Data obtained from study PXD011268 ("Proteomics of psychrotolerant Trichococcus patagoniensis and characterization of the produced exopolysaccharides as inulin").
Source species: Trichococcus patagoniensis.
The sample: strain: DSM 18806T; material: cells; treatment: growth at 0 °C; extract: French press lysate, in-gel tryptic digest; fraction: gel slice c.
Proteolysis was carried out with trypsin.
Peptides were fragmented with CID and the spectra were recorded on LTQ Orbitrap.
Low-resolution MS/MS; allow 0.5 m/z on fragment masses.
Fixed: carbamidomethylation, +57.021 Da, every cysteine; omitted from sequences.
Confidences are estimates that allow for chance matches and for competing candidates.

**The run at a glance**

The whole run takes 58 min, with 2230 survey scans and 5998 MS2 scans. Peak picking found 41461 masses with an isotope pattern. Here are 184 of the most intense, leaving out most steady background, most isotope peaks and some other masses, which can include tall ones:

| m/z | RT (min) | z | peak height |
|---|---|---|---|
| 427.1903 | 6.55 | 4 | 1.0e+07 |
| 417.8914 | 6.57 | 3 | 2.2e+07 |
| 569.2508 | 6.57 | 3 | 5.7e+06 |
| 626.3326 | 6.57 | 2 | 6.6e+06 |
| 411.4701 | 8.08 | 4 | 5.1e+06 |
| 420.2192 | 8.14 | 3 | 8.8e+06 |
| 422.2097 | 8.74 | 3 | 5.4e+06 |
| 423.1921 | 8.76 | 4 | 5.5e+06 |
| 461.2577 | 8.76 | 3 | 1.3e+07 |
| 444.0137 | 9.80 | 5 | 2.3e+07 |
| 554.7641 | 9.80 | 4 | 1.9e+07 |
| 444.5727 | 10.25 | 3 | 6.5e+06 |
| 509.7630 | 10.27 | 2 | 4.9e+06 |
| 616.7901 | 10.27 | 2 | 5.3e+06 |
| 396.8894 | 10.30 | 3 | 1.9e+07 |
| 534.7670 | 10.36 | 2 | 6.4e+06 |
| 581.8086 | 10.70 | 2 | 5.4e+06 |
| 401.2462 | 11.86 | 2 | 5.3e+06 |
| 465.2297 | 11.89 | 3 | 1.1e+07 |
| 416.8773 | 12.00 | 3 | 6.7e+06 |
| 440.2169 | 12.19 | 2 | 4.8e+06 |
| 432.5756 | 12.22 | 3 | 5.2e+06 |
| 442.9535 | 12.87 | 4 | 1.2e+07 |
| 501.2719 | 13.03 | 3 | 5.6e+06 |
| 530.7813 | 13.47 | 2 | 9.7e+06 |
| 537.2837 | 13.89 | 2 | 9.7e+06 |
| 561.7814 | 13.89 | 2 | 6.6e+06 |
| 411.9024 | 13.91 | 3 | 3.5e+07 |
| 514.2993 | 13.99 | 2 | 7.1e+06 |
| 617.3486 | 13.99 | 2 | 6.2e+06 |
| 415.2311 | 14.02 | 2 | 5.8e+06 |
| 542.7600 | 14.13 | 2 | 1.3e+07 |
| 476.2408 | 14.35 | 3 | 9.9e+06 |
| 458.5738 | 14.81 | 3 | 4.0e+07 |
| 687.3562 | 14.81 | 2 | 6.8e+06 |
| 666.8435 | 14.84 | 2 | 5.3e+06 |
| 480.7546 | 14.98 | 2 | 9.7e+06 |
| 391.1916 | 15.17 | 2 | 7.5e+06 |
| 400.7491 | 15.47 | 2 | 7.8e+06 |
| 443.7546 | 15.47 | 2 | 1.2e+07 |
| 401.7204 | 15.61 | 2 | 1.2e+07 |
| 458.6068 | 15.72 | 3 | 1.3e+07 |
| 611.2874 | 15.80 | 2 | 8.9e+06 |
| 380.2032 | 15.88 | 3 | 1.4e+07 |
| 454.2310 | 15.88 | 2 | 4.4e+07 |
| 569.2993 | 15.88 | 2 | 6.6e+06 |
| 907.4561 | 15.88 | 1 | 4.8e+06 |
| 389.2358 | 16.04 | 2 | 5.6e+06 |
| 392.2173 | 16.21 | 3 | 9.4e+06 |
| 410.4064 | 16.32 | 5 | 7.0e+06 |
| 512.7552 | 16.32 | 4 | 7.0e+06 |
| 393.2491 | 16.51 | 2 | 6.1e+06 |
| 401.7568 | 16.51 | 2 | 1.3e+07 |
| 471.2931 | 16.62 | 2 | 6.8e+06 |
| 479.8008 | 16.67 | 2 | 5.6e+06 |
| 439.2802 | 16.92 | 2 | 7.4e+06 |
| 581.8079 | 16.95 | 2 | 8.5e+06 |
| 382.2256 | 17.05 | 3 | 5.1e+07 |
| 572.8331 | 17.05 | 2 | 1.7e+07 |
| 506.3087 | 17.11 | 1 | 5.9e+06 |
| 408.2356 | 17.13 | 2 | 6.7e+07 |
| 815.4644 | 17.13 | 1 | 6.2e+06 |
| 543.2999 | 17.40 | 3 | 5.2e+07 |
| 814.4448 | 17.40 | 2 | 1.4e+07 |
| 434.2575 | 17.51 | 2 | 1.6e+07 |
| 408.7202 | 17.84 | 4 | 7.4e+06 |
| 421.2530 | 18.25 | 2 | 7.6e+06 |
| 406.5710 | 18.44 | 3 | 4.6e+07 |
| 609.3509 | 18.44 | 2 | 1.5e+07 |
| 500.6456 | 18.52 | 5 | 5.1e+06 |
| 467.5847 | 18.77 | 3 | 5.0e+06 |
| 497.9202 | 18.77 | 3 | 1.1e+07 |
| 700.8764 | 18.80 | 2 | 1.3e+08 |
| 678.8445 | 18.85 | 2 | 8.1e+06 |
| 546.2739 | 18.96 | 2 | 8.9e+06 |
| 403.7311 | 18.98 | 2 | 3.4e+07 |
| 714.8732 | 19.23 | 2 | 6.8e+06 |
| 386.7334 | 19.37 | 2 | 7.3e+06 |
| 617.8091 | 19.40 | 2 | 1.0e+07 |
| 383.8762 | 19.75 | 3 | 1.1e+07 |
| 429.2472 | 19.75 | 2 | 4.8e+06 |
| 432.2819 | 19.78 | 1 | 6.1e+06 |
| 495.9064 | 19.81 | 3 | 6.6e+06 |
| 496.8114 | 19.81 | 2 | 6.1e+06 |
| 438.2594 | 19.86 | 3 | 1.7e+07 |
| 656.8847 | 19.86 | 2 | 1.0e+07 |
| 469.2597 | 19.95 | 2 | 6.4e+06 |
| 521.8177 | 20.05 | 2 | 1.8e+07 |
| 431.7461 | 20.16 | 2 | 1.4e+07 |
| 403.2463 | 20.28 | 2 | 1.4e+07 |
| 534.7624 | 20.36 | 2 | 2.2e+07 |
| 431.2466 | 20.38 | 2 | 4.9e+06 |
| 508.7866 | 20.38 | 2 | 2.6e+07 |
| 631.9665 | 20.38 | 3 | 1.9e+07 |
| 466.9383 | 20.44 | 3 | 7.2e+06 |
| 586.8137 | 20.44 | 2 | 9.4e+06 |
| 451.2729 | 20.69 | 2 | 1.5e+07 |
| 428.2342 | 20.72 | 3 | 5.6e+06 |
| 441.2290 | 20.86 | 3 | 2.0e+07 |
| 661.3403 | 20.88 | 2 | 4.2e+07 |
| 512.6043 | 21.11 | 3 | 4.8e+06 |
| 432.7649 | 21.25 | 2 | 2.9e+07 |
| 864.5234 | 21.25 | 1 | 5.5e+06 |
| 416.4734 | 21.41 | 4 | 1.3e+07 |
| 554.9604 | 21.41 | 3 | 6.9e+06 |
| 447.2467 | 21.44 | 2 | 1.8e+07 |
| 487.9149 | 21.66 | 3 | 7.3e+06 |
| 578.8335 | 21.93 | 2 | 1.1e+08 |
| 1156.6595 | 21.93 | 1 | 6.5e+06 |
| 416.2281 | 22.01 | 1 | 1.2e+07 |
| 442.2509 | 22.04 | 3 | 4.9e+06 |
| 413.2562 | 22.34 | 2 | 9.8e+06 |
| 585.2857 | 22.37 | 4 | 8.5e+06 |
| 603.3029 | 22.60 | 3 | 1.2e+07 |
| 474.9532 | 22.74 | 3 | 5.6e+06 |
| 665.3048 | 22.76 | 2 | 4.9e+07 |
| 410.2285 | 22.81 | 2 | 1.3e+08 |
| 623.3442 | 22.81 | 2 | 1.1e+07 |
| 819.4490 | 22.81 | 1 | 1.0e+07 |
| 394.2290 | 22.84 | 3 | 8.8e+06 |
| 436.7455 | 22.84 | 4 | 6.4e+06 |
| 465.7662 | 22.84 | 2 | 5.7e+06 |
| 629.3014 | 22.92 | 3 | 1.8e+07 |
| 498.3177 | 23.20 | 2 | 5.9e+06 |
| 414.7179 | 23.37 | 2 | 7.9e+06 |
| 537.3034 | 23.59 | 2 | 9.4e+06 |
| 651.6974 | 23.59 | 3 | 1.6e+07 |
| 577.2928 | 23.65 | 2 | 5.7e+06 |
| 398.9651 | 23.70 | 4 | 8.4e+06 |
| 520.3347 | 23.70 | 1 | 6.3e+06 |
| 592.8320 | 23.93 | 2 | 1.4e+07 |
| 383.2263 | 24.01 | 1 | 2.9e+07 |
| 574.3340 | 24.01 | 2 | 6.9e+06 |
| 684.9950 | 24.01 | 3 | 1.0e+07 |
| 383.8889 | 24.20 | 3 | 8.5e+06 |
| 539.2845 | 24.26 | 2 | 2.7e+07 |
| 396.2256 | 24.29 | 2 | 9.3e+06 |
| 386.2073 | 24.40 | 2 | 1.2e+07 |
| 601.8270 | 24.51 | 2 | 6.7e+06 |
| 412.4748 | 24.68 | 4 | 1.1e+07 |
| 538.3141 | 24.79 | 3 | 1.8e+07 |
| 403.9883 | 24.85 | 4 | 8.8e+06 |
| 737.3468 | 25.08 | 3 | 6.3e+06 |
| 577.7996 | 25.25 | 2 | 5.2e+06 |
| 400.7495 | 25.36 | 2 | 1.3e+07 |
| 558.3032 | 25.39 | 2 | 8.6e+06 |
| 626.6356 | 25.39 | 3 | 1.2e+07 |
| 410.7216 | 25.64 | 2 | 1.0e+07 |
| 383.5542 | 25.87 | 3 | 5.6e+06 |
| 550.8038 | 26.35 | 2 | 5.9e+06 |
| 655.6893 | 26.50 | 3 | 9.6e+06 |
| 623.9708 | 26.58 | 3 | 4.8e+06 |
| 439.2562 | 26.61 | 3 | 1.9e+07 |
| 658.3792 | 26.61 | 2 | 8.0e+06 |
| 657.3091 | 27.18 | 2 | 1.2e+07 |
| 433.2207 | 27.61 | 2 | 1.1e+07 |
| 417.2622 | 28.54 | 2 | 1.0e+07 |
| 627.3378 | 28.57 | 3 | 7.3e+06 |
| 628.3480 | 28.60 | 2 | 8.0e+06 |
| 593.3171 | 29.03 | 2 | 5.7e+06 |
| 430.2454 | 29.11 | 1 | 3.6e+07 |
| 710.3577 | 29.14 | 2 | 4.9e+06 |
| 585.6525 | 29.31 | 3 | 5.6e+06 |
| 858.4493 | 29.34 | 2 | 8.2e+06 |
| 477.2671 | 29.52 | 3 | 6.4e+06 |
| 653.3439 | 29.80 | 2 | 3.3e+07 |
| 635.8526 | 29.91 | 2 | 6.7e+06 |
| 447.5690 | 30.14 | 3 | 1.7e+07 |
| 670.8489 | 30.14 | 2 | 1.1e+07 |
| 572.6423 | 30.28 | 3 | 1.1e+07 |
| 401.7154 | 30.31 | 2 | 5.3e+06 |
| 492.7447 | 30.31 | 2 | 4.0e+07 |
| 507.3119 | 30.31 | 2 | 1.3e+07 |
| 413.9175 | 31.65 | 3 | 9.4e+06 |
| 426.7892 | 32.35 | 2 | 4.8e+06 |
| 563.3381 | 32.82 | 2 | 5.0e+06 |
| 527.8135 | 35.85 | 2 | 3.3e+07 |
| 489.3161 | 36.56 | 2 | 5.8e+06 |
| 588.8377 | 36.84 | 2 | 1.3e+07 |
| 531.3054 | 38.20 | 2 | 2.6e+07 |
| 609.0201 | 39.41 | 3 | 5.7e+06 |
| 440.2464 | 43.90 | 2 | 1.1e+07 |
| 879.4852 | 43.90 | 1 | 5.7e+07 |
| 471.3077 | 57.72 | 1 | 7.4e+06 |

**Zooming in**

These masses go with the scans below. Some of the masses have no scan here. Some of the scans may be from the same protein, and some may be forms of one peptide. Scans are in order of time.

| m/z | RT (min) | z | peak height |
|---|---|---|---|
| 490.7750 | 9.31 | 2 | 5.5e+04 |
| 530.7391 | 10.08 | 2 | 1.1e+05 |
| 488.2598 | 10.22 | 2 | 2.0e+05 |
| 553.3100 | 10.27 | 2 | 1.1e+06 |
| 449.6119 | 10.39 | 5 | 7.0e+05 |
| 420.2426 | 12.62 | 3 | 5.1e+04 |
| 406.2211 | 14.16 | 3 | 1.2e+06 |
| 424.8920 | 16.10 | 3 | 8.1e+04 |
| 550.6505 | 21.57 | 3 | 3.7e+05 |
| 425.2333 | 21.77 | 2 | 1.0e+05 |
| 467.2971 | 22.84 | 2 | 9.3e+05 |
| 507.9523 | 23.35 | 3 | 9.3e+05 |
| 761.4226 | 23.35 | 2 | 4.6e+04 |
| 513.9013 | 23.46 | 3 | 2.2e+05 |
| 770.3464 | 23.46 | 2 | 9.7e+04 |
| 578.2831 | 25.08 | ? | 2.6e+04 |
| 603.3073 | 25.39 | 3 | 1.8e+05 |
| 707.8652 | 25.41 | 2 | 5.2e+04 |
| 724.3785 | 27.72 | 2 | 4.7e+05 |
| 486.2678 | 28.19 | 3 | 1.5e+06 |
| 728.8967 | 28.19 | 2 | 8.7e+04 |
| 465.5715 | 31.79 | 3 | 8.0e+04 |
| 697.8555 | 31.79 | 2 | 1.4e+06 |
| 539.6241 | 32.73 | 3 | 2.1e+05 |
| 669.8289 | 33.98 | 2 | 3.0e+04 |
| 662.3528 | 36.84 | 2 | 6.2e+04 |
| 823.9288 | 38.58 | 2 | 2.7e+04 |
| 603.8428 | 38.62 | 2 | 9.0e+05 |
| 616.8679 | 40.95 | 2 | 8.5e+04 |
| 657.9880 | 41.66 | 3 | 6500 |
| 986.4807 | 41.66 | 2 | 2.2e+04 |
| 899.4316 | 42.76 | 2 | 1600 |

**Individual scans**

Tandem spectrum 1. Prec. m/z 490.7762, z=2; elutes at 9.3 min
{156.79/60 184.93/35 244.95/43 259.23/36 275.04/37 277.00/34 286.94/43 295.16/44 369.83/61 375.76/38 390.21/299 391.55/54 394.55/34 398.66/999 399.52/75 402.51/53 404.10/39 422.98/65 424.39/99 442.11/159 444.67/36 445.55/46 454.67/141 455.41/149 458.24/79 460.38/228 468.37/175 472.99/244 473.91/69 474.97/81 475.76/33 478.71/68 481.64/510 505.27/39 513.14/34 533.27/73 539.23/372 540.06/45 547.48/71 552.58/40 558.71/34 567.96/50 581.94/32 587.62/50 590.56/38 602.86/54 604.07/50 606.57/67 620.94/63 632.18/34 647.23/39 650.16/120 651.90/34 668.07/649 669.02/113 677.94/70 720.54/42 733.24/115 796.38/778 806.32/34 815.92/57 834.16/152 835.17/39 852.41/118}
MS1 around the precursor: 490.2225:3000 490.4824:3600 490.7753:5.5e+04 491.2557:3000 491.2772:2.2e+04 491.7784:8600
Leading candidate: ALKEAGYTK (0.99)
From: ATP-dependent RNA helicase CshA (C8U37_11537, A0A2T5IGJ4)
Annotated peaks: 184.93 b2, 295.16 b3-18, 398.66 y7^2+, 442.11 b4, 455.41 y8^2+, 468.37 y4, 481.64 precursor-18^2+, 513.14 b5, 539.23 y5, 540.06 y5 isotope, 650.16 y6-18, 668.07 y6, 669.02 y6 isotope, 733.24 b7, 796.38 y7, 834.16 b8, 835.17 b8 isotope

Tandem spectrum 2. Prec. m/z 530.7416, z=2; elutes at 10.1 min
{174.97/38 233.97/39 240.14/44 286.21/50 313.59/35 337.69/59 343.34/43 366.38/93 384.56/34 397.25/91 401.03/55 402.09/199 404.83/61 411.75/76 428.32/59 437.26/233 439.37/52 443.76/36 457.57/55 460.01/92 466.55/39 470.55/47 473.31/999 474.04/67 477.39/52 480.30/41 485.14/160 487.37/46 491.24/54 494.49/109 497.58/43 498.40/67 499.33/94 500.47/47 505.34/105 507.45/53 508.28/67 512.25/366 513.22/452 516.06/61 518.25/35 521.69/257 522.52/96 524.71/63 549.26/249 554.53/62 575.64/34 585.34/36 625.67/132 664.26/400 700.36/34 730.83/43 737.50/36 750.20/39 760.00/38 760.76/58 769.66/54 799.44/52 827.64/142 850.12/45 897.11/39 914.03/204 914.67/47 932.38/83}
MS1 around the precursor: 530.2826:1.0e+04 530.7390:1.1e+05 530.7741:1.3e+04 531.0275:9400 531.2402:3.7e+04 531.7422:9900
Leading candidate: DYRNDYSK (0.99)
From: Nucleotidyltransferase-like protein (C8U37_11127, A0A2T5IJF3)
Annotated peaks: 397.25 y3, 473.31 y7^2+, 512.25 y4, 521.69 precursor-18^2+, 549.26 b4, 664.26 b5

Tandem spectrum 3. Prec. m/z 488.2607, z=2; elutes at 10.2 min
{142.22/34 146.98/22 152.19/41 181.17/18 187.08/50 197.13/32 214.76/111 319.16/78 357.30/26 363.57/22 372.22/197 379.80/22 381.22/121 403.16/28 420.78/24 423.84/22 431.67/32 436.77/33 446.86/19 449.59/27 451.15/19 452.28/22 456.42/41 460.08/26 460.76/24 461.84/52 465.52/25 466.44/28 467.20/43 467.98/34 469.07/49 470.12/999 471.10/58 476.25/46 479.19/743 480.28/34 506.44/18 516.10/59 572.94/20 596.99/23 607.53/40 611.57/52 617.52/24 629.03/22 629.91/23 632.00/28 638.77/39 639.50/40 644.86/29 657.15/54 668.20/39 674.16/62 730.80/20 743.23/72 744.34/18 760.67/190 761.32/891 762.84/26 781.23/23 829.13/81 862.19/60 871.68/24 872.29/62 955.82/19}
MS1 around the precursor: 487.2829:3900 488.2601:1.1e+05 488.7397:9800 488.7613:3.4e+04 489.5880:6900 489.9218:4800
Leading candidate: LTSGQGIGDK (0.99)
From: Pyruvate kinase (C8U37_10753, A0A2T5ILI6)
Annotated peaks: 146.98 y1, 187.08 a2, 214.76 b2, 319.16 y3, 372.22 y8-18^2+, 381.22 y8^2+, 469.07 b5-18, 470.12 b5-17, 479.19 precursor-18^2+, 674.16 y7, 743.23 y8-18, 744.34 y8-18 isotope, 761.32 y8, 829.13 b9, 862.19 y9

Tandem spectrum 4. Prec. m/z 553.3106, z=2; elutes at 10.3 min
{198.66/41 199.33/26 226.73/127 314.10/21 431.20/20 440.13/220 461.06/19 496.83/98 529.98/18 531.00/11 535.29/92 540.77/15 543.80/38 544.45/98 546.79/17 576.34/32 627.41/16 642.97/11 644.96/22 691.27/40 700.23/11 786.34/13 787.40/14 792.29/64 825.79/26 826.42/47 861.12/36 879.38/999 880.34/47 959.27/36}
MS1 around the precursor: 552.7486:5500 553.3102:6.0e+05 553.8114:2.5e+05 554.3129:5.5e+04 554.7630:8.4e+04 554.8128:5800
Leading candidate: IISTDDSKVK (0.99)
From: Acetate kinase (ackA, A0A2T5IR71)
Annotated peaks: 226.73 b2, 314.10 b3, 440.13 y8^2+, 461.06 y4, 496.83 y9^2+, 544.45 precursor-18^2+, 576.34 y5, 644.96 b6, 691.27 y6, 792.29 y7, 861.12 y8-18, 879.38 y8, 880.34 y8 isotope, 959.27 b9

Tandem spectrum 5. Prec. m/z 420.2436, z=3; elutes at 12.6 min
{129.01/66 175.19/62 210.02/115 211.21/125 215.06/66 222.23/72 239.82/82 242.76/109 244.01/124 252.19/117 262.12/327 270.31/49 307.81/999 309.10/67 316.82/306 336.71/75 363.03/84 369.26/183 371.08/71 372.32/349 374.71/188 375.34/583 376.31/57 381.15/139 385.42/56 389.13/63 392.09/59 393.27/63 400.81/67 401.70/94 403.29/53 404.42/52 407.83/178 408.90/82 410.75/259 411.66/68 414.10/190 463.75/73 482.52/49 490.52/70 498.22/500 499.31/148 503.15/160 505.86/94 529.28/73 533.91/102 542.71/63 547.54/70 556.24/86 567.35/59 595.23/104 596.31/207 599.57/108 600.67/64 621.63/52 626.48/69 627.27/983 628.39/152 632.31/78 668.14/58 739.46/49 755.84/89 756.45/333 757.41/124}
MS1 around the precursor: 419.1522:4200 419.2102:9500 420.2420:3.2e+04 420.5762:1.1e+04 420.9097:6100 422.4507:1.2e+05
Leading candidate: RLVEEEKISR (0.99)
From: Twitching motility protein PilT (C8U37_102105, A0A2T5IQ97)
Annotated peaks: 129.01 a1, 175.19 y1, 252.19 b2-18 or y4^2+, 262.12 y2, 270.31 b2, 316.82 y5^2+, 369.26 b3, 372.32 y6-18^2+, 375.34 y3, 376.31 y3 isotope, 381.15 y6^2+, 498.22 b4, 503.15 y4, 533.91 b9-18^2+, 627.27 b5, 628.39 b5 isotope, 632.31 y5, 756.45 b6, 757.41 b6 isotope

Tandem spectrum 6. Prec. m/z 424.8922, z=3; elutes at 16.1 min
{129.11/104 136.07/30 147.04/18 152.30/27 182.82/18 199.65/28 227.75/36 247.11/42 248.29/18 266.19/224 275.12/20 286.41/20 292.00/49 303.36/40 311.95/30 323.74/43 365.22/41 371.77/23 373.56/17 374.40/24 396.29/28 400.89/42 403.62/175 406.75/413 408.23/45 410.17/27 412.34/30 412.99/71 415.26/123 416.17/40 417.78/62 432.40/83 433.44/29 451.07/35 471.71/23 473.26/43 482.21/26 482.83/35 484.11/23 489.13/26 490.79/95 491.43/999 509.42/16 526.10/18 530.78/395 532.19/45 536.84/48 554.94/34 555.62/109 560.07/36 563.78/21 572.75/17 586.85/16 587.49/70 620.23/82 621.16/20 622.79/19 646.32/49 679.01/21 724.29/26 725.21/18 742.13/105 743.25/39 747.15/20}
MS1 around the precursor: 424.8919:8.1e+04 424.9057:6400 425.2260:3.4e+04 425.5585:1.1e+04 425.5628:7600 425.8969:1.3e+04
Leading candidate: YKFSTDVERK (0.99)
From: Nucleotidyltransferase-like protein (C8U37_11127, A0A2T5IJF3)
Annotated peaks: 129.11 y1-18, 266.19 y4^2+, 292.00 b2, 323.74 y5^2+, 415.26 y3-17, 416.17 y3-17 isotope, 417.78 y7^2+, 432.40 y3, 433.44 y3 isotope, 491.43 y8^2+, 555.62 y9^2+, 563.78 b9^2+, 646.32 y5, 742.13 b6, 743.25 b6 isotope

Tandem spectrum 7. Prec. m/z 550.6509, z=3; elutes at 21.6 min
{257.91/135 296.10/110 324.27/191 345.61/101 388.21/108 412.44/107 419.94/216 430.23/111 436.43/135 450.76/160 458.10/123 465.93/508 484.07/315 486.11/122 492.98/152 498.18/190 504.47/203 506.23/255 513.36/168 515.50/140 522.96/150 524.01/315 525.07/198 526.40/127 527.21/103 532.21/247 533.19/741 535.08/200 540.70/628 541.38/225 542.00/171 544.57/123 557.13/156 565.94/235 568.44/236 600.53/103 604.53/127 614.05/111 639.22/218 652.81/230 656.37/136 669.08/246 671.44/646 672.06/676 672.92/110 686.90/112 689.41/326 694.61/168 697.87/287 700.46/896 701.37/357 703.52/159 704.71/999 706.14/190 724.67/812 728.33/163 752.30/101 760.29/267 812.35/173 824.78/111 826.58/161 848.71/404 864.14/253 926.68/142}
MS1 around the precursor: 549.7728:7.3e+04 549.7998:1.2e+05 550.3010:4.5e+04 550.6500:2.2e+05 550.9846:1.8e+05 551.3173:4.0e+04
Leading candidate: KLLQAGLSAEAIHGNK (0.90)
From: ATP-dependent RNA helicase CshA (C8U37_11537, A0A2T5IGJ4)
Annotated peaks: 542.00 b11^2+, 568.44 y5, 704.71 y14^2+, 724.67 b7, 926.68 y9

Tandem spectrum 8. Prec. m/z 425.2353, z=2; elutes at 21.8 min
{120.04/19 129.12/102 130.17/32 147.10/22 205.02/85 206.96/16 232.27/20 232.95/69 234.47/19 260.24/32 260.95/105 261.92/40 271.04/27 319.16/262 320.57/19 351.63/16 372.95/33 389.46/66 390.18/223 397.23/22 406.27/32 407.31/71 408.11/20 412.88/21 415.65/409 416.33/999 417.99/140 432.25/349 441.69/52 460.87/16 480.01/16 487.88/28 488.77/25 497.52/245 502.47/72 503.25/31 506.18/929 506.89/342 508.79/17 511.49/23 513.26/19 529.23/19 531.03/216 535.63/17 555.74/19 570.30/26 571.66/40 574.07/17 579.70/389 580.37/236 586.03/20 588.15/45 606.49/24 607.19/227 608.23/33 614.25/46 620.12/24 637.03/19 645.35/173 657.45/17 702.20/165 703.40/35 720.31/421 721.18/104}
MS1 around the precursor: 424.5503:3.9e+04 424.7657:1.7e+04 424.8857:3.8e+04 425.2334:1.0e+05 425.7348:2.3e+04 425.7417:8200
Leading candidate: FGGGVLGSR (0.80); alternatively FGNVLGSR (0.20)
From: Allantoate deiminase (C8U37_10388, A0A2T5IPF5), if the peptide is right
Annotated peaks (best match): 205.02 b2, 319.16 y3 or b4, 390.18 a5, 416.33 precursor-18^2+, 417.99 b5, 432.25 y4, 531.03 b6 or y5, 645.35 y7, 702.20 y8, 703.40 y8 isotope

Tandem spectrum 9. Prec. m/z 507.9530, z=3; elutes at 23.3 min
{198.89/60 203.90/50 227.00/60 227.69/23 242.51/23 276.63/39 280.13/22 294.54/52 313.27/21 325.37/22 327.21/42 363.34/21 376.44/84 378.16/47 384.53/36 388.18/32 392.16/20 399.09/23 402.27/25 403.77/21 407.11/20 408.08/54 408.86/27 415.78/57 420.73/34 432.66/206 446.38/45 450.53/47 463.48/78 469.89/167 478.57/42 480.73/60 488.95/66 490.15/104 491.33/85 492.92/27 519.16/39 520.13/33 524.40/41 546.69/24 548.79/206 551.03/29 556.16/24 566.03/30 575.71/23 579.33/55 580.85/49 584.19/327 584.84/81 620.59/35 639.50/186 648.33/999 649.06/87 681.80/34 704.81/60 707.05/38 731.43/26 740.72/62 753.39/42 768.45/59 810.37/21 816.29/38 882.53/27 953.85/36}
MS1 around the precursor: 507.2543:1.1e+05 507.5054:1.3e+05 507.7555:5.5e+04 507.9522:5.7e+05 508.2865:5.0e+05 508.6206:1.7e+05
Leading candidate: LLQAGLSAEAIHGNK (0.99)
From: ATP-dependent RNA helicase CshA (C8U37_11537, A0A2T5IGJ4)
Annotated peaks: 432.66 y13^3+, 548.79 y11^2+, 584.19 y12^2+, 639.50 y6, 648.33 y13^2+, 768.45 y7

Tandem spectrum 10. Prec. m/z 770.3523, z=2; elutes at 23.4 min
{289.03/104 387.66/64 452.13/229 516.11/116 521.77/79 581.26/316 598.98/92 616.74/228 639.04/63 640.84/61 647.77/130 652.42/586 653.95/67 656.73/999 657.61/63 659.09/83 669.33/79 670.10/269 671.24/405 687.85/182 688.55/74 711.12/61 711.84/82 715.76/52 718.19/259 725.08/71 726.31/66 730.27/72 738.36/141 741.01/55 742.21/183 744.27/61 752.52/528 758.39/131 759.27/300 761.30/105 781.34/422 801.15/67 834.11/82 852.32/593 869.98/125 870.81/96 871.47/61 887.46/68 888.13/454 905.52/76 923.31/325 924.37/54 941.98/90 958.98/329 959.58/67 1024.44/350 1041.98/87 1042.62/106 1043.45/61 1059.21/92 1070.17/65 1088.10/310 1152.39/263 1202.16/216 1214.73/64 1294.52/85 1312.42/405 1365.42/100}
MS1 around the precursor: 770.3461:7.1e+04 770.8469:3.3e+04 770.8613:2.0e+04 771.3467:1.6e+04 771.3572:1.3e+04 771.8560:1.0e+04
Leading candidate: NICQTAAEAENYR (0.99)
From: Nucleotidyltransferase-like protein (C8U37_11127, A0A2T5IJF3)
Annotated peaks: 452.13 y3, 516.11 b4, 581.26 y4, 598.98 b5-18, 647.77 y11-18^2+, 652.42 y5, 656.73 y11^2+, 670.10 b6-18, 742.21 b7-17, 759.27 b7, 761.30 precursor-18^2+, 781.34 y6, 852.32 y7, 888.13 b8, 923.31 y8, 924.37 y8 isotope, 1024.44 y9, 1070.17 b10-18, 1152.39 y10, 1202.16 b11, 1294.52 y11-18, 1312.42 y11, 1365.42 b12

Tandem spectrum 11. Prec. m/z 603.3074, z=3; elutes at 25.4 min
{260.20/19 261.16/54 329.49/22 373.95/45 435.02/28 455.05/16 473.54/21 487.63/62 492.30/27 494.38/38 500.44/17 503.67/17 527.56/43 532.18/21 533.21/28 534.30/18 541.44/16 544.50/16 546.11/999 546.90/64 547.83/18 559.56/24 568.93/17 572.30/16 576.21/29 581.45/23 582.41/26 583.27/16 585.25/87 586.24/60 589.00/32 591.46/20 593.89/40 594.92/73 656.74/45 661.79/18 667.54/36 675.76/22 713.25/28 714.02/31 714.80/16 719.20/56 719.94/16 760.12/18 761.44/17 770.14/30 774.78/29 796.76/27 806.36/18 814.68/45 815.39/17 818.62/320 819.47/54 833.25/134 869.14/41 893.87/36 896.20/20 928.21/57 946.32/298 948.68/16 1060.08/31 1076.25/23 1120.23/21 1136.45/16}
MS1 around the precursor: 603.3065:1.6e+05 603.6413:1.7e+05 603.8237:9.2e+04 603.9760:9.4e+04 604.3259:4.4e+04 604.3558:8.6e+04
Leading candidate: ATPIQEDAIPHLM(+15.99)NNK (0.90)
From: ATP-dependent RNA helicase CshA (C8U37_11537, A0A2T5IGJ4)
Annotated peaks: 261.16 y2, 527.56 y9^2+, 546.11 y14^3+, 585.25 y10^2+, 713.25 y12^2+, 770.14 y13^2+, 818.62 y14^2+

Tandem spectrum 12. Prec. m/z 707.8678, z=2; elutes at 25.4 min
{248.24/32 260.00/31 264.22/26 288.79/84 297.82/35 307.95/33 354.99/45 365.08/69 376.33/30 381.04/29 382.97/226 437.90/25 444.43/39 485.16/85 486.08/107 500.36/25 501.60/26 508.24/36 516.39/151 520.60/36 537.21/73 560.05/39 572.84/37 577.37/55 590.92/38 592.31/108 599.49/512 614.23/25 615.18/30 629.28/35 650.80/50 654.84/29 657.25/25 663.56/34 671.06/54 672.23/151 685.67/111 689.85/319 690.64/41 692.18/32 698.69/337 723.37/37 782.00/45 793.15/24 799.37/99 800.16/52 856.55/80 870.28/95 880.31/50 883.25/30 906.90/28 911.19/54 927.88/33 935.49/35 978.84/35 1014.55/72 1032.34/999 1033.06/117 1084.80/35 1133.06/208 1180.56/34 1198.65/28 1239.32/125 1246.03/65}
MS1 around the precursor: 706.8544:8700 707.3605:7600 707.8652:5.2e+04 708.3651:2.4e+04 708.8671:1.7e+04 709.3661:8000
Leading candidate: APLTPPDTEQFAK (0.99)
From: Twitching motility protein PilT (C8U37_102105, A0A2T5IQ97)
Annotated peaks: 354.99 a4, 382.97 b4, 577.37 b6, 672.23 y12^2+, 692.18 b7, 698.69 precursor-18^2+, 723.37 y6, 793.15 b8, 1032.34 y9, 1180.56 b11-17

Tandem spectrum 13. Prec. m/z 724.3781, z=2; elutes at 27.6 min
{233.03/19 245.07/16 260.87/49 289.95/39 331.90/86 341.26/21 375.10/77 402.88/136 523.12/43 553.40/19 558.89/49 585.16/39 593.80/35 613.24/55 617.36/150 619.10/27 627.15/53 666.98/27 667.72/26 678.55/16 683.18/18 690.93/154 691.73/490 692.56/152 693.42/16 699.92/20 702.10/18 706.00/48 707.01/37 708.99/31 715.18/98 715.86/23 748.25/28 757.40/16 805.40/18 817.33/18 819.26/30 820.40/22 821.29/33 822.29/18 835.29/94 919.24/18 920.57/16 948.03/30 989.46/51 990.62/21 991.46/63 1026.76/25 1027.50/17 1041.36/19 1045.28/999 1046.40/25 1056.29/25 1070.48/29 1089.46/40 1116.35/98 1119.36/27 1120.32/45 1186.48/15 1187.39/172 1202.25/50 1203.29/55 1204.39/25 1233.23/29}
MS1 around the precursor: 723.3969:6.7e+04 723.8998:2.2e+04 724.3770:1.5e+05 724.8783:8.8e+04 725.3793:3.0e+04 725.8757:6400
Leading candidate: LFAAPLSETENQK (0.99)
From: Nucleotidyltransferase-like protein (C8U37_11127, A0A2T5IJF3)
Annotated peaks: 260.87 b2, 331.90 b3, 375.10 a4, 402.88 b4, 523.12 y9^2+, 613.24 b6, 619.10 y5, 667.72 y12^2+, 715.18 precursor-18^2+, 748.25 y6, 835.29 y7, 1041.36 b10-18, 1045.28 y9, 1046.40 y9 isotope, 1116.35 y10, 1187.39 y11

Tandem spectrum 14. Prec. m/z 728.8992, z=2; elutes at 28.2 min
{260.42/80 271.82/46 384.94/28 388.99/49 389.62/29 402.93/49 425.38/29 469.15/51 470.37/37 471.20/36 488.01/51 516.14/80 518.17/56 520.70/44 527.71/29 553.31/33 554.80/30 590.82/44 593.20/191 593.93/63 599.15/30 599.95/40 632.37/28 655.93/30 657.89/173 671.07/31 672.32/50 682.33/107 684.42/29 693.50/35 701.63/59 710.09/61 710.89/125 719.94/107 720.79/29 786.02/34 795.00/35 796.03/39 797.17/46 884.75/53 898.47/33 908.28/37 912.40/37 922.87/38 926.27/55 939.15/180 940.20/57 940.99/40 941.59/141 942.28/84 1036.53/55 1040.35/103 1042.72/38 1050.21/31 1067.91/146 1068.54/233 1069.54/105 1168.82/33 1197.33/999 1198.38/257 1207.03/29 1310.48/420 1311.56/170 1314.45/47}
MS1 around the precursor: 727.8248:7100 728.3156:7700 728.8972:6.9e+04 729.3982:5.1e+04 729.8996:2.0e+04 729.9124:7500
Leading candidate: AAEMLGRPIEELK (0.99)
From: Acetate kinase (ackA, A0A2T5IR71)
Annotated peaks: 384.94 b4-18, 388.99 y3, 402.93 b4, 488.01 a5, 516.14 b5, 518.17 y4, 527.71 y9^2+, 593.20 y10^2+, 657.89 y11^2+, 719.94 precursor-18^2+, 939.15 b9, 940.20 b9 isotope, 941.59 y8, 1036.53 y9-18, 1068.54 b10, 1069.54 b10 isotope, 1197.33 b11, 1198.38 b11 isotope, 1310.48 b12, 1311.56 b12 isotope

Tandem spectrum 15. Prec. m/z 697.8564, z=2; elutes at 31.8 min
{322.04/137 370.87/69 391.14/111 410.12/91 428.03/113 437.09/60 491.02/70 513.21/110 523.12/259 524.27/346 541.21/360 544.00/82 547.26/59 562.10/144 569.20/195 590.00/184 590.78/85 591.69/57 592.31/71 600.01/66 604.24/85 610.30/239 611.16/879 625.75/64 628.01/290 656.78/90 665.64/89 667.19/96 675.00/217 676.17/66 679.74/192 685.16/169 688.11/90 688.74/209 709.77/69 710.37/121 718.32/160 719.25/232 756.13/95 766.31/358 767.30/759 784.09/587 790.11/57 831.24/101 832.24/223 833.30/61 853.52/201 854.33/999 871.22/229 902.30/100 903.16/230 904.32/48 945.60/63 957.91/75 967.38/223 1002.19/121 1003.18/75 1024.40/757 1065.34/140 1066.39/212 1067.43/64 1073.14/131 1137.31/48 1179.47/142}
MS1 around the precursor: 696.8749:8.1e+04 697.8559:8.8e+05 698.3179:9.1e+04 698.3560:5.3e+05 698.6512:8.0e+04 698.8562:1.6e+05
Leading candidate: SGLLGLSGVSSDM(+15.99)R (0.99)
From: Acetate kinase (ackA, A0A2T5IR71)
Annotated peaks: 322.04 y2, 410.12 b5-18, 428.03 b5 or y8^2+, 437.09 y3, 513.21 a6 or y10^2+, 524.27 y4, 541.21 b6, 569.20 y11^2+, 610.30 b7-18, 611.16 y5, 625.75 y12^2+, 685.16 b8, 688.74 precursor-18^2+, 710.37 y6, 766.31 b9-18, 767.30 y7, 854.33 y8, 967.38 y9, 1024.40 y10

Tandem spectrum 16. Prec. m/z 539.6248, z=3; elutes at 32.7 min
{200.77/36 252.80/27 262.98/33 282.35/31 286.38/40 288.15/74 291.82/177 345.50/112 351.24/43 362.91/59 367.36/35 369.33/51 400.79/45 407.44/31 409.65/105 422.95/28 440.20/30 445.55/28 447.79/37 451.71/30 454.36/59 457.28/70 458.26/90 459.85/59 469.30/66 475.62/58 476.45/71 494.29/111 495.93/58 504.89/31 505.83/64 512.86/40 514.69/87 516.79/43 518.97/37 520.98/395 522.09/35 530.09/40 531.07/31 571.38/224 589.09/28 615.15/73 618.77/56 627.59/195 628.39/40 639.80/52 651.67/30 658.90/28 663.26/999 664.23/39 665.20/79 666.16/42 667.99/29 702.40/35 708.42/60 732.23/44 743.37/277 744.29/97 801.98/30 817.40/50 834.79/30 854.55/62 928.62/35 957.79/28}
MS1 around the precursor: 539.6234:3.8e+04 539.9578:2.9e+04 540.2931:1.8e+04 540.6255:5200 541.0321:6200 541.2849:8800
Leading candidate: MCAILLDTKGPEIR (0.99)
From: Pyruvate kinase (C8U37_10753, A0A2T5ILI6)
Annotated peaks: 288.15 y2, 291.82 b2, 409.65 b7^2+, 458.26 y8^2+ or b4-18, 514.69 y9^2+ or b9-18^2+, 571.38 y5 or y10^2+, 627.59 y11^2+, 663.26 y12^2+, 702.40 b6, 743.37 y13^2+, 817.40 b7

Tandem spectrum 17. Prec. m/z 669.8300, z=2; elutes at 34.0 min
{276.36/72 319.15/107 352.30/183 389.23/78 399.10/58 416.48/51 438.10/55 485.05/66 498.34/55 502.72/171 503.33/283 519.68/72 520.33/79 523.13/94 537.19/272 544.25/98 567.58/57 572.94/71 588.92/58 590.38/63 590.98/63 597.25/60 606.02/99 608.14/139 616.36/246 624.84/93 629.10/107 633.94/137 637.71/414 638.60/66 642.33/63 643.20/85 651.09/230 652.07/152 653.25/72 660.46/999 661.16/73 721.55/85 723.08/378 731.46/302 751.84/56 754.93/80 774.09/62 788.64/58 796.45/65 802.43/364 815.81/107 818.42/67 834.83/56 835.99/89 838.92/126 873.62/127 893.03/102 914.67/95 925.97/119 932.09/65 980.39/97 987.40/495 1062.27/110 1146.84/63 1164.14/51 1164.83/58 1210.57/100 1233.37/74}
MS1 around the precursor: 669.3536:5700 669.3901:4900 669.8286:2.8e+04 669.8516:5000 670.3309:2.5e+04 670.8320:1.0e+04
Leading candidate: M(+15.99)GFNAADIGSALR (0.99)
From: Allantoate deiminase (C8U37_10388, A0A2T5IPF5)
Annotated peaks: 352.30 b3, 438.10 a4, 503.33 y5, 520.33 b5-17, 537.19 b5, 590.38 b6-18, 608.14 b6, 616.36 y6, 660.46 precursor-18^2+, 723.08 b7, 731.46 y7, 802.43 y8, 818.42 b8-18, 873.62 y9, 980.39 b10, 987.40 y10

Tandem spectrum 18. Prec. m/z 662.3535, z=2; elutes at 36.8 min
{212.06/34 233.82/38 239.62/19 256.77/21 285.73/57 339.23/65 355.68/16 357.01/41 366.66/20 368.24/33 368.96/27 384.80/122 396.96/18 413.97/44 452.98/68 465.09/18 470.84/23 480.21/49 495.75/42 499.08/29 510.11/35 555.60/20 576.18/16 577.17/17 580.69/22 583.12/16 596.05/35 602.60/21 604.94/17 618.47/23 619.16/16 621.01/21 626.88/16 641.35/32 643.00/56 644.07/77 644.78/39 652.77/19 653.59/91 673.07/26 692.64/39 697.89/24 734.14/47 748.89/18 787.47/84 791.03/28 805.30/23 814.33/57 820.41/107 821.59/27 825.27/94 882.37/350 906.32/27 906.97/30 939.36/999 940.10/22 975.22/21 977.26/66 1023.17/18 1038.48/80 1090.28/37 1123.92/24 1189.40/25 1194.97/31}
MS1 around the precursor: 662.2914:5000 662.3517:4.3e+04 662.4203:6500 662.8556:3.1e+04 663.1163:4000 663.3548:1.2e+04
Leading candidate: GDLVGGPAFYLSK (0.99)
From: AGCS family alanine or glycine:cation symporter (C8U37_104116, A0A2T5INT9)
Annotated peaks: 233.82 y2, 357.01 a4, 384.80 b4, 413.97 a5, 499.08 b6, 510.11 y4, 596.05 b7, 814.33 b9, 825.27 y7, 882.37 y8, 939.36 y9, 977.26 b10, 1038.48 y10, 1090.28 b11

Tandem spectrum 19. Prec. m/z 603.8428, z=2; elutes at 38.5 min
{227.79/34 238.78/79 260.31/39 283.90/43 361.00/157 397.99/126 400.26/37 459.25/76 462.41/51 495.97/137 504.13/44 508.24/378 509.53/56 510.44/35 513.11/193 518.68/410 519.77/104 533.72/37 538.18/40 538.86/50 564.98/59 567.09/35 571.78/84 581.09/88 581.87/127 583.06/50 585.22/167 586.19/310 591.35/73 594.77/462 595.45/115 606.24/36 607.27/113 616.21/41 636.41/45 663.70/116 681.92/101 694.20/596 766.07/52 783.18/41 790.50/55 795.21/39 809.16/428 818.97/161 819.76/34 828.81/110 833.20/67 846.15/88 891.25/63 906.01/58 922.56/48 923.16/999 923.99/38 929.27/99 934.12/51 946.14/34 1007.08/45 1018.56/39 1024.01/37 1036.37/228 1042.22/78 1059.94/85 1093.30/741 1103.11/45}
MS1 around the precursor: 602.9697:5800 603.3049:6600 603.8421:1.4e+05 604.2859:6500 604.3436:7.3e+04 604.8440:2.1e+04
Leading candidate: IGLNDSVFTIK (0.99)
From: Acetate kinase (ackA, A0A2T5IR71)
Annotated peaks: 283.90 b3, 361.00 y3, 397.99 b4, 495.97 b5-17, 508.24 y4, 513.11 b5, 518.68 y9^2+, 581.87 b6-18, 594.77 precursor-18^2+, 595.45 precursor-17^2+, 607.27 y5, 694.20 y6, 809.16 y7, 846.15 b8, 923.16 y8, 923.99 y8 isotope, 929.27 b9-18, 1036.37 y9, 1042.22 b10-18, 1093.30 y10

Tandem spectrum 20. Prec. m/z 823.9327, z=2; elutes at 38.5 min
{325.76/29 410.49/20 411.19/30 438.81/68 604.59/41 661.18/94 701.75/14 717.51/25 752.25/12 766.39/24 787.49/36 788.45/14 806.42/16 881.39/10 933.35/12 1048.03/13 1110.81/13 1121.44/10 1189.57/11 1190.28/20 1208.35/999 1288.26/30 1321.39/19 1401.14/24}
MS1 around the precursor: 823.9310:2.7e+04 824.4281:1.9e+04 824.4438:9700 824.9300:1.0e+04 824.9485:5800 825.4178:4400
Leading candidate: VLLIPTDEEM(+15.99)MIAR (0.45); alternatively VLLIPTDEEMM(+15.99)IAR (0.45)
From: Acetate kinase (ackA, A0A2T5IR71)
Annotated peaks (best match): 411.19 a4, 604.59 y10^2+, 661.18 y11^2+, 717.51 y12^2+, 752.25 b7, 766.39 y6, 881.39 b8, 1190.28 y10-18, 1208.35 y10, 1288.26 b11

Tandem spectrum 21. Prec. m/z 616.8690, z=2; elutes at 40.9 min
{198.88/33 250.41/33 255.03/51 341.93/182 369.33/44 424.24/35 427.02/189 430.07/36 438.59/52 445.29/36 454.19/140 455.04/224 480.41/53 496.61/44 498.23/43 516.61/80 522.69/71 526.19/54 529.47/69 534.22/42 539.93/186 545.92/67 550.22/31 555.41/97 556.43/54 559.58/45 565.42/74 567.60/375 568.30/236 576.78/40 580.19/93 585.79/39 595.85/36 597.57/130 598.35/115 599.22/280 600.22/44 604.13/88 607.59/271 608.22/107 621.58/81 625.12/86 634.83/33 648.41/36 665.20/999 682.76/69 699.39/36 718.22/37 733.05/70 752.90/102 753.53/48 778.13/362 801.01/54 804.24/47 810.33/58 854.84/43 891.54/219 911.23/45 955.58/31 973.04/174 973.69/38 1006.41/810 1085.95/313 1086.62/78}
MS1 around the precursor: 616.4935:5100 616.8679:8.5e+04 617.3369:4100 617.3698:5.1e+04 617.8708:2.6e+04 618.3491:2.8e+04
Leading candidate: LLDLIGQGYIK (0.99)
From: ATP-dependent RNA helicase CshA (C8U37_11537, A0A2T5IGJ4)
Annotated peaks: 198.88 a2, 341.93 b3, 427.02 a4, 455.04 b4, 550.22 b5-18, 568.30 b5, 607.59 precursor-18^2+, 625.12 b6, 665.20 y6, 778.13 y7, 810.33 b8, 891.54 y8, 1006.41 y9, 1086.62 b10

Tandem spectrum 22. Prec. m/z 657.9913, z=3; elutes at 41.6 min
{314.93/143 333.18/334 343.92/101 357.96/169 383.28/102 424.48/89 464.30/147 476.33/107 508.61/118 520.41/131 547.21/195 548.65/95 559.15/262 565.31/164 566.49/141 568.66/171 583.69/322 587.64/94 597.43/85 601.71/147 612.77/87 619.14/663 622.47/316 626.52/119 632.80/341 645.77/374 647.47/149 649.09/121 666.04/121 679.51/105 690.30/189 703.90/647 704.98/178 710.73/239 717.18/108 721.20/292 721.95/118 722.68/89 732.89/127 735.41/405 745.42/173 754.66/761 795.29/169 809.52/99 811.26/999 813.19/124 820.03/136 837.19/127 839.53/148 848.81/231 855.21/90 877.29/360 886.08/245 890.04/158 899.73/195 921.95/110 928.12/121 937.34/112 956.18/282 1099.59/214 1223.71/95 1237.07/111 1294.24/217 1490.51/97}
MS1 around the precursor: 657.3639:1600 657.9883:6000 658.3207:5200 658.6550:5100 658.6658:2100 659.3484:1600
Leading candidate: SIDTSM(+15.99)GFTPLAGITMGTR (0.99)
From: Acetate kinase (ackA, A0A2T5IR71)
Annotated peaks: 333.18 y3, 464.30 y4, 508.61 y10^2+, 547.21 y5-18, 559.15 y11^2+, 565.31 y5, 583.69 b11^2+, 619.14 b12^2+, 632.80 y12^2+, 717.18 y7-18, 735.41 y7, 754.66 b15^2+, 811.26 b16-18^2+, 837.19 b8-18, 848.81 b17^2+, 855.21 b8, 877.29 y17-18^2+, 899.73 b18^2+, 956.18 b9

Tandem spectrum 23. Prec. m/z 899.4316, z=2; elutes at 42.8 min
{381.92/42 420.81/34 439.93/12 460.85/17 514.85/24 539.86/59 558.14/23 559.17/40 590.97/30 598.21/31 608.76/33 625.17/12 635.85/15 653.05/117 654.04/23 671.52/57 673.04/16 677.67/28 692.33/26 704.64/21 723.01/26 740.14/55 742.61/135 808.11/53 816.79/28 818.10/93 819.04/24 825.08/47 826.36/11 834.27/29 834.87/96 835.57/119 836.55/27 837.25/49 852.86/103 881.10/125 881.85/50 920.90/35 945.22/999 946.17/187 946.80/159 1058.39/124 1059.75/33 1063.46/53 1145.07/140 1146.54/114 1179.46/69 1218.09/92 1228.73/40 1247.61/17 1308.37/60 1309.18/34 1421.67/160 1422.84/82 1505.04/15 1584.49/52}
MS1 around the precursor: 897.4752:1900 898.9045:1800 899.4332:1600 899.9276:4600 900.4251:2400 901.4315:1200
Leading candidate: VNYLYSIPMDYYEK (0.90)
From: Acetate kinase (ackA, A0A2T5IR71)
Annotated peaks: 625.17 a5, 653.05 b5, 654.04 b5 isotope, 723.01 b6-17, 740.14 b6, 945.22 y7, 946.17 y7 isotope, 1058.39 y8, 1063.46 b9-18, 1145.07 y9, 1179.46 b10-17, 1308.37 y10, 1309.18 y10 isotope, 1421.67 y11, 1422.84 y11 isotope, 1584.49 y12

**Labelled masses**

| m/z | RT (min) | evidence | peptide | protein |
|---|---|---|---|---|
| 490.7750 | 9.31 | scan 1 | ALKEAGYTK | ATP-dependent RNA helicase CshA (A0A2T5IGJ4) |
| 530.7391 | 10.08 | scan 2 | DYRNDYSK | Nucleotidyltransferase-like protein (A0A2T5IJF3) |
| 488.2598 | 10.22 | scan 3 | LTSGQGIGDK | Pyruvate kinase (A0A2T5ILI6) |
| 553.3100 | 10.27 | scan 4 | IISTDDSKVK | ackA |
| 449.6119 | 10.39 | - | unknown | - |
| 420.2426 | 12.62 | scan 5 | RLVEEEKISR | Twitching motility protein PilT (A0A2T5IQ97) |
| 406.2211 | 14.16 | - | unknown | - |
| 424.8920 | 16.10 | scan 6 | YKFSTDVERK | Nucleotidyltransferase-like protein (A0A2T5IJF3) |
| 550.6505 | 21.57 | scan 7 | KLLQAGLSAEAIHGNK | ATP-dependent RNA helicase CshA (A0A2T5IGJ4) |
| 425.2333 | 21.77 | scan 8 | FGGGVLGSR (uncertain) | Allantoate deiminase (A0A2T5IPF5), if the peptide is right |
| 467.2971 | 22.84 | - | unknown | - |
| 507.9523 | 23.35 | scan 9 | LLQAGLSAEAIHGNK | ATP-dependent RNA helicase CshA (A0A2T5IGJ4) |
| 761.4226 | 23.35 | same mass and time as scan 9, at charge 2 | LLQAGLSAEAIHGNK | ATP-dependent RNA helicase CshA (A0A2T5IGJ4) |
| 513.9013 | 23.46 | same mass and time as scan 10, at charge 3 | NICQTAAEAENYR | Nucleotidyltransferase-like protein (A0A2T5IJF3) |
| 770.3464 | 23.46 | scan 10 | NICQTAAEAENYR | Nucleotidyltransferase-like protein (A0A2T5IJF3) |
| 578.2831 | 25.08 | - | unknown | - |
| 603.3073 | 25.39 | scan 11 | ATPIQEDAIPHLM(+15.99)NNK | ATP-dependent RNA helicase CshA (A0A2T5IGJ4) |
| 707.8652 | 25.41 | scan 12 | APLTPPDTEQFAK | Twitching motility protein PilT (A0A2T5IQ97) |
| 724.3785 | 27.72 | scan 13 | LFAAPLSETENQK | Nucleotidyltransferase-like protein (A0A2T5IJF3) |
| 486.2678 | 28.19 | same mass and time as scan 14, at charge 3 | AAEMLGRPIEELK | ackA |
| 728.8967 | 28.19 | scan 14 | AAEMLGRPIEELK | ackA |
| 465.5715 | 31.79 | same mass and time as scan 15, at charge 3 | SGLLGLSGVSSDM(+15.99)R | ackA |
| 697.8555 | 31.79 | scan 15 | SGLLGLSGVSSDM(+15.99)R | ackA |
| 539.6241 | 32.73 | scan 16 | MCAILLDTKGPEIR | Pyruvate kinase (A0A2T5ILI6) |
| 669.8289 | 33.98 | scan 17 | M(+15.99)GFNAADIGSALR | Allantoate deiminase (A0A2T5IPF5) |
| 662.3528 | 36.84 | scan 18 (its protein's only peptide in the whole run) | GDLVGGPAFYLSK | AGCS family alanine or glycine:cation symporter (A0A2T5INT9) (rests on one peptide) |
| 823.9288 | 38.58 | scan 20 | VLLIPTDEEM(+15.99)MIAR (site uncertain) | ackA |
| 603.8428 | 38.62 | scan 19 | IGLNDSVFTIK | ackA |
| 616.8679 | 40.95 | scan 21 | LLDLIGQGYIK | ATP-dependent RNA helicase CshA (A0A2T5IGJ4) |
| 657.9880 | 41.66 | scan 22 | SIDTSM(+15.99)GFTPLAGITMGTR | ackA |
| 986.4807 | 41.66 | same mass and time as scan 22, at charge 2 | SIDTSM(+15.99)GFTPLAGITMGTR | ackA |
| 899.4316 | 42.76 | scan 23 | VNYLYSIPMDYYEK | ackA |

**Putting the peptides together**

- Scans 1, 7, 9, 11 and 21: 5 peptides of ATP-dependent RNA helicase CshA (C8U37_11537, A0A2T5IGJ4). These scans cover residues 15-39, 134-144 and 262-277 of its 427 residues.
- Scans 2, 6, 10 and 13: 4 peptides of Nucleotidyltransferase-like protein (C8U37_11127, A0A2T5IJF3). These scans cover residues 10-22, 138-147, 172-179 and 297-309 of its 323 residues.
- Scans 3 and 16: 2 peptides of Pyruvate kinase (C8U37_10753, A0A2T5ILI6). These scans cover residues 60-73 and 476-485 of its 585 residues.
- Scans 4, 14, 15, 19, 20, 22 and 23: 7 peptides of Acetate kinase (ackA, A0A2T5IR71). These scans cover residues 35-45, 157-170, 190-202, 222-240, 272-285 and 367-390 of its 396 residues.
- Scans 5 and 12: 2 peptides of Twitching motility protein PilT (C8U37_102105, A0A2T5IQ97). These scans cover residues 41-53 and 324-333 of its 338 residues.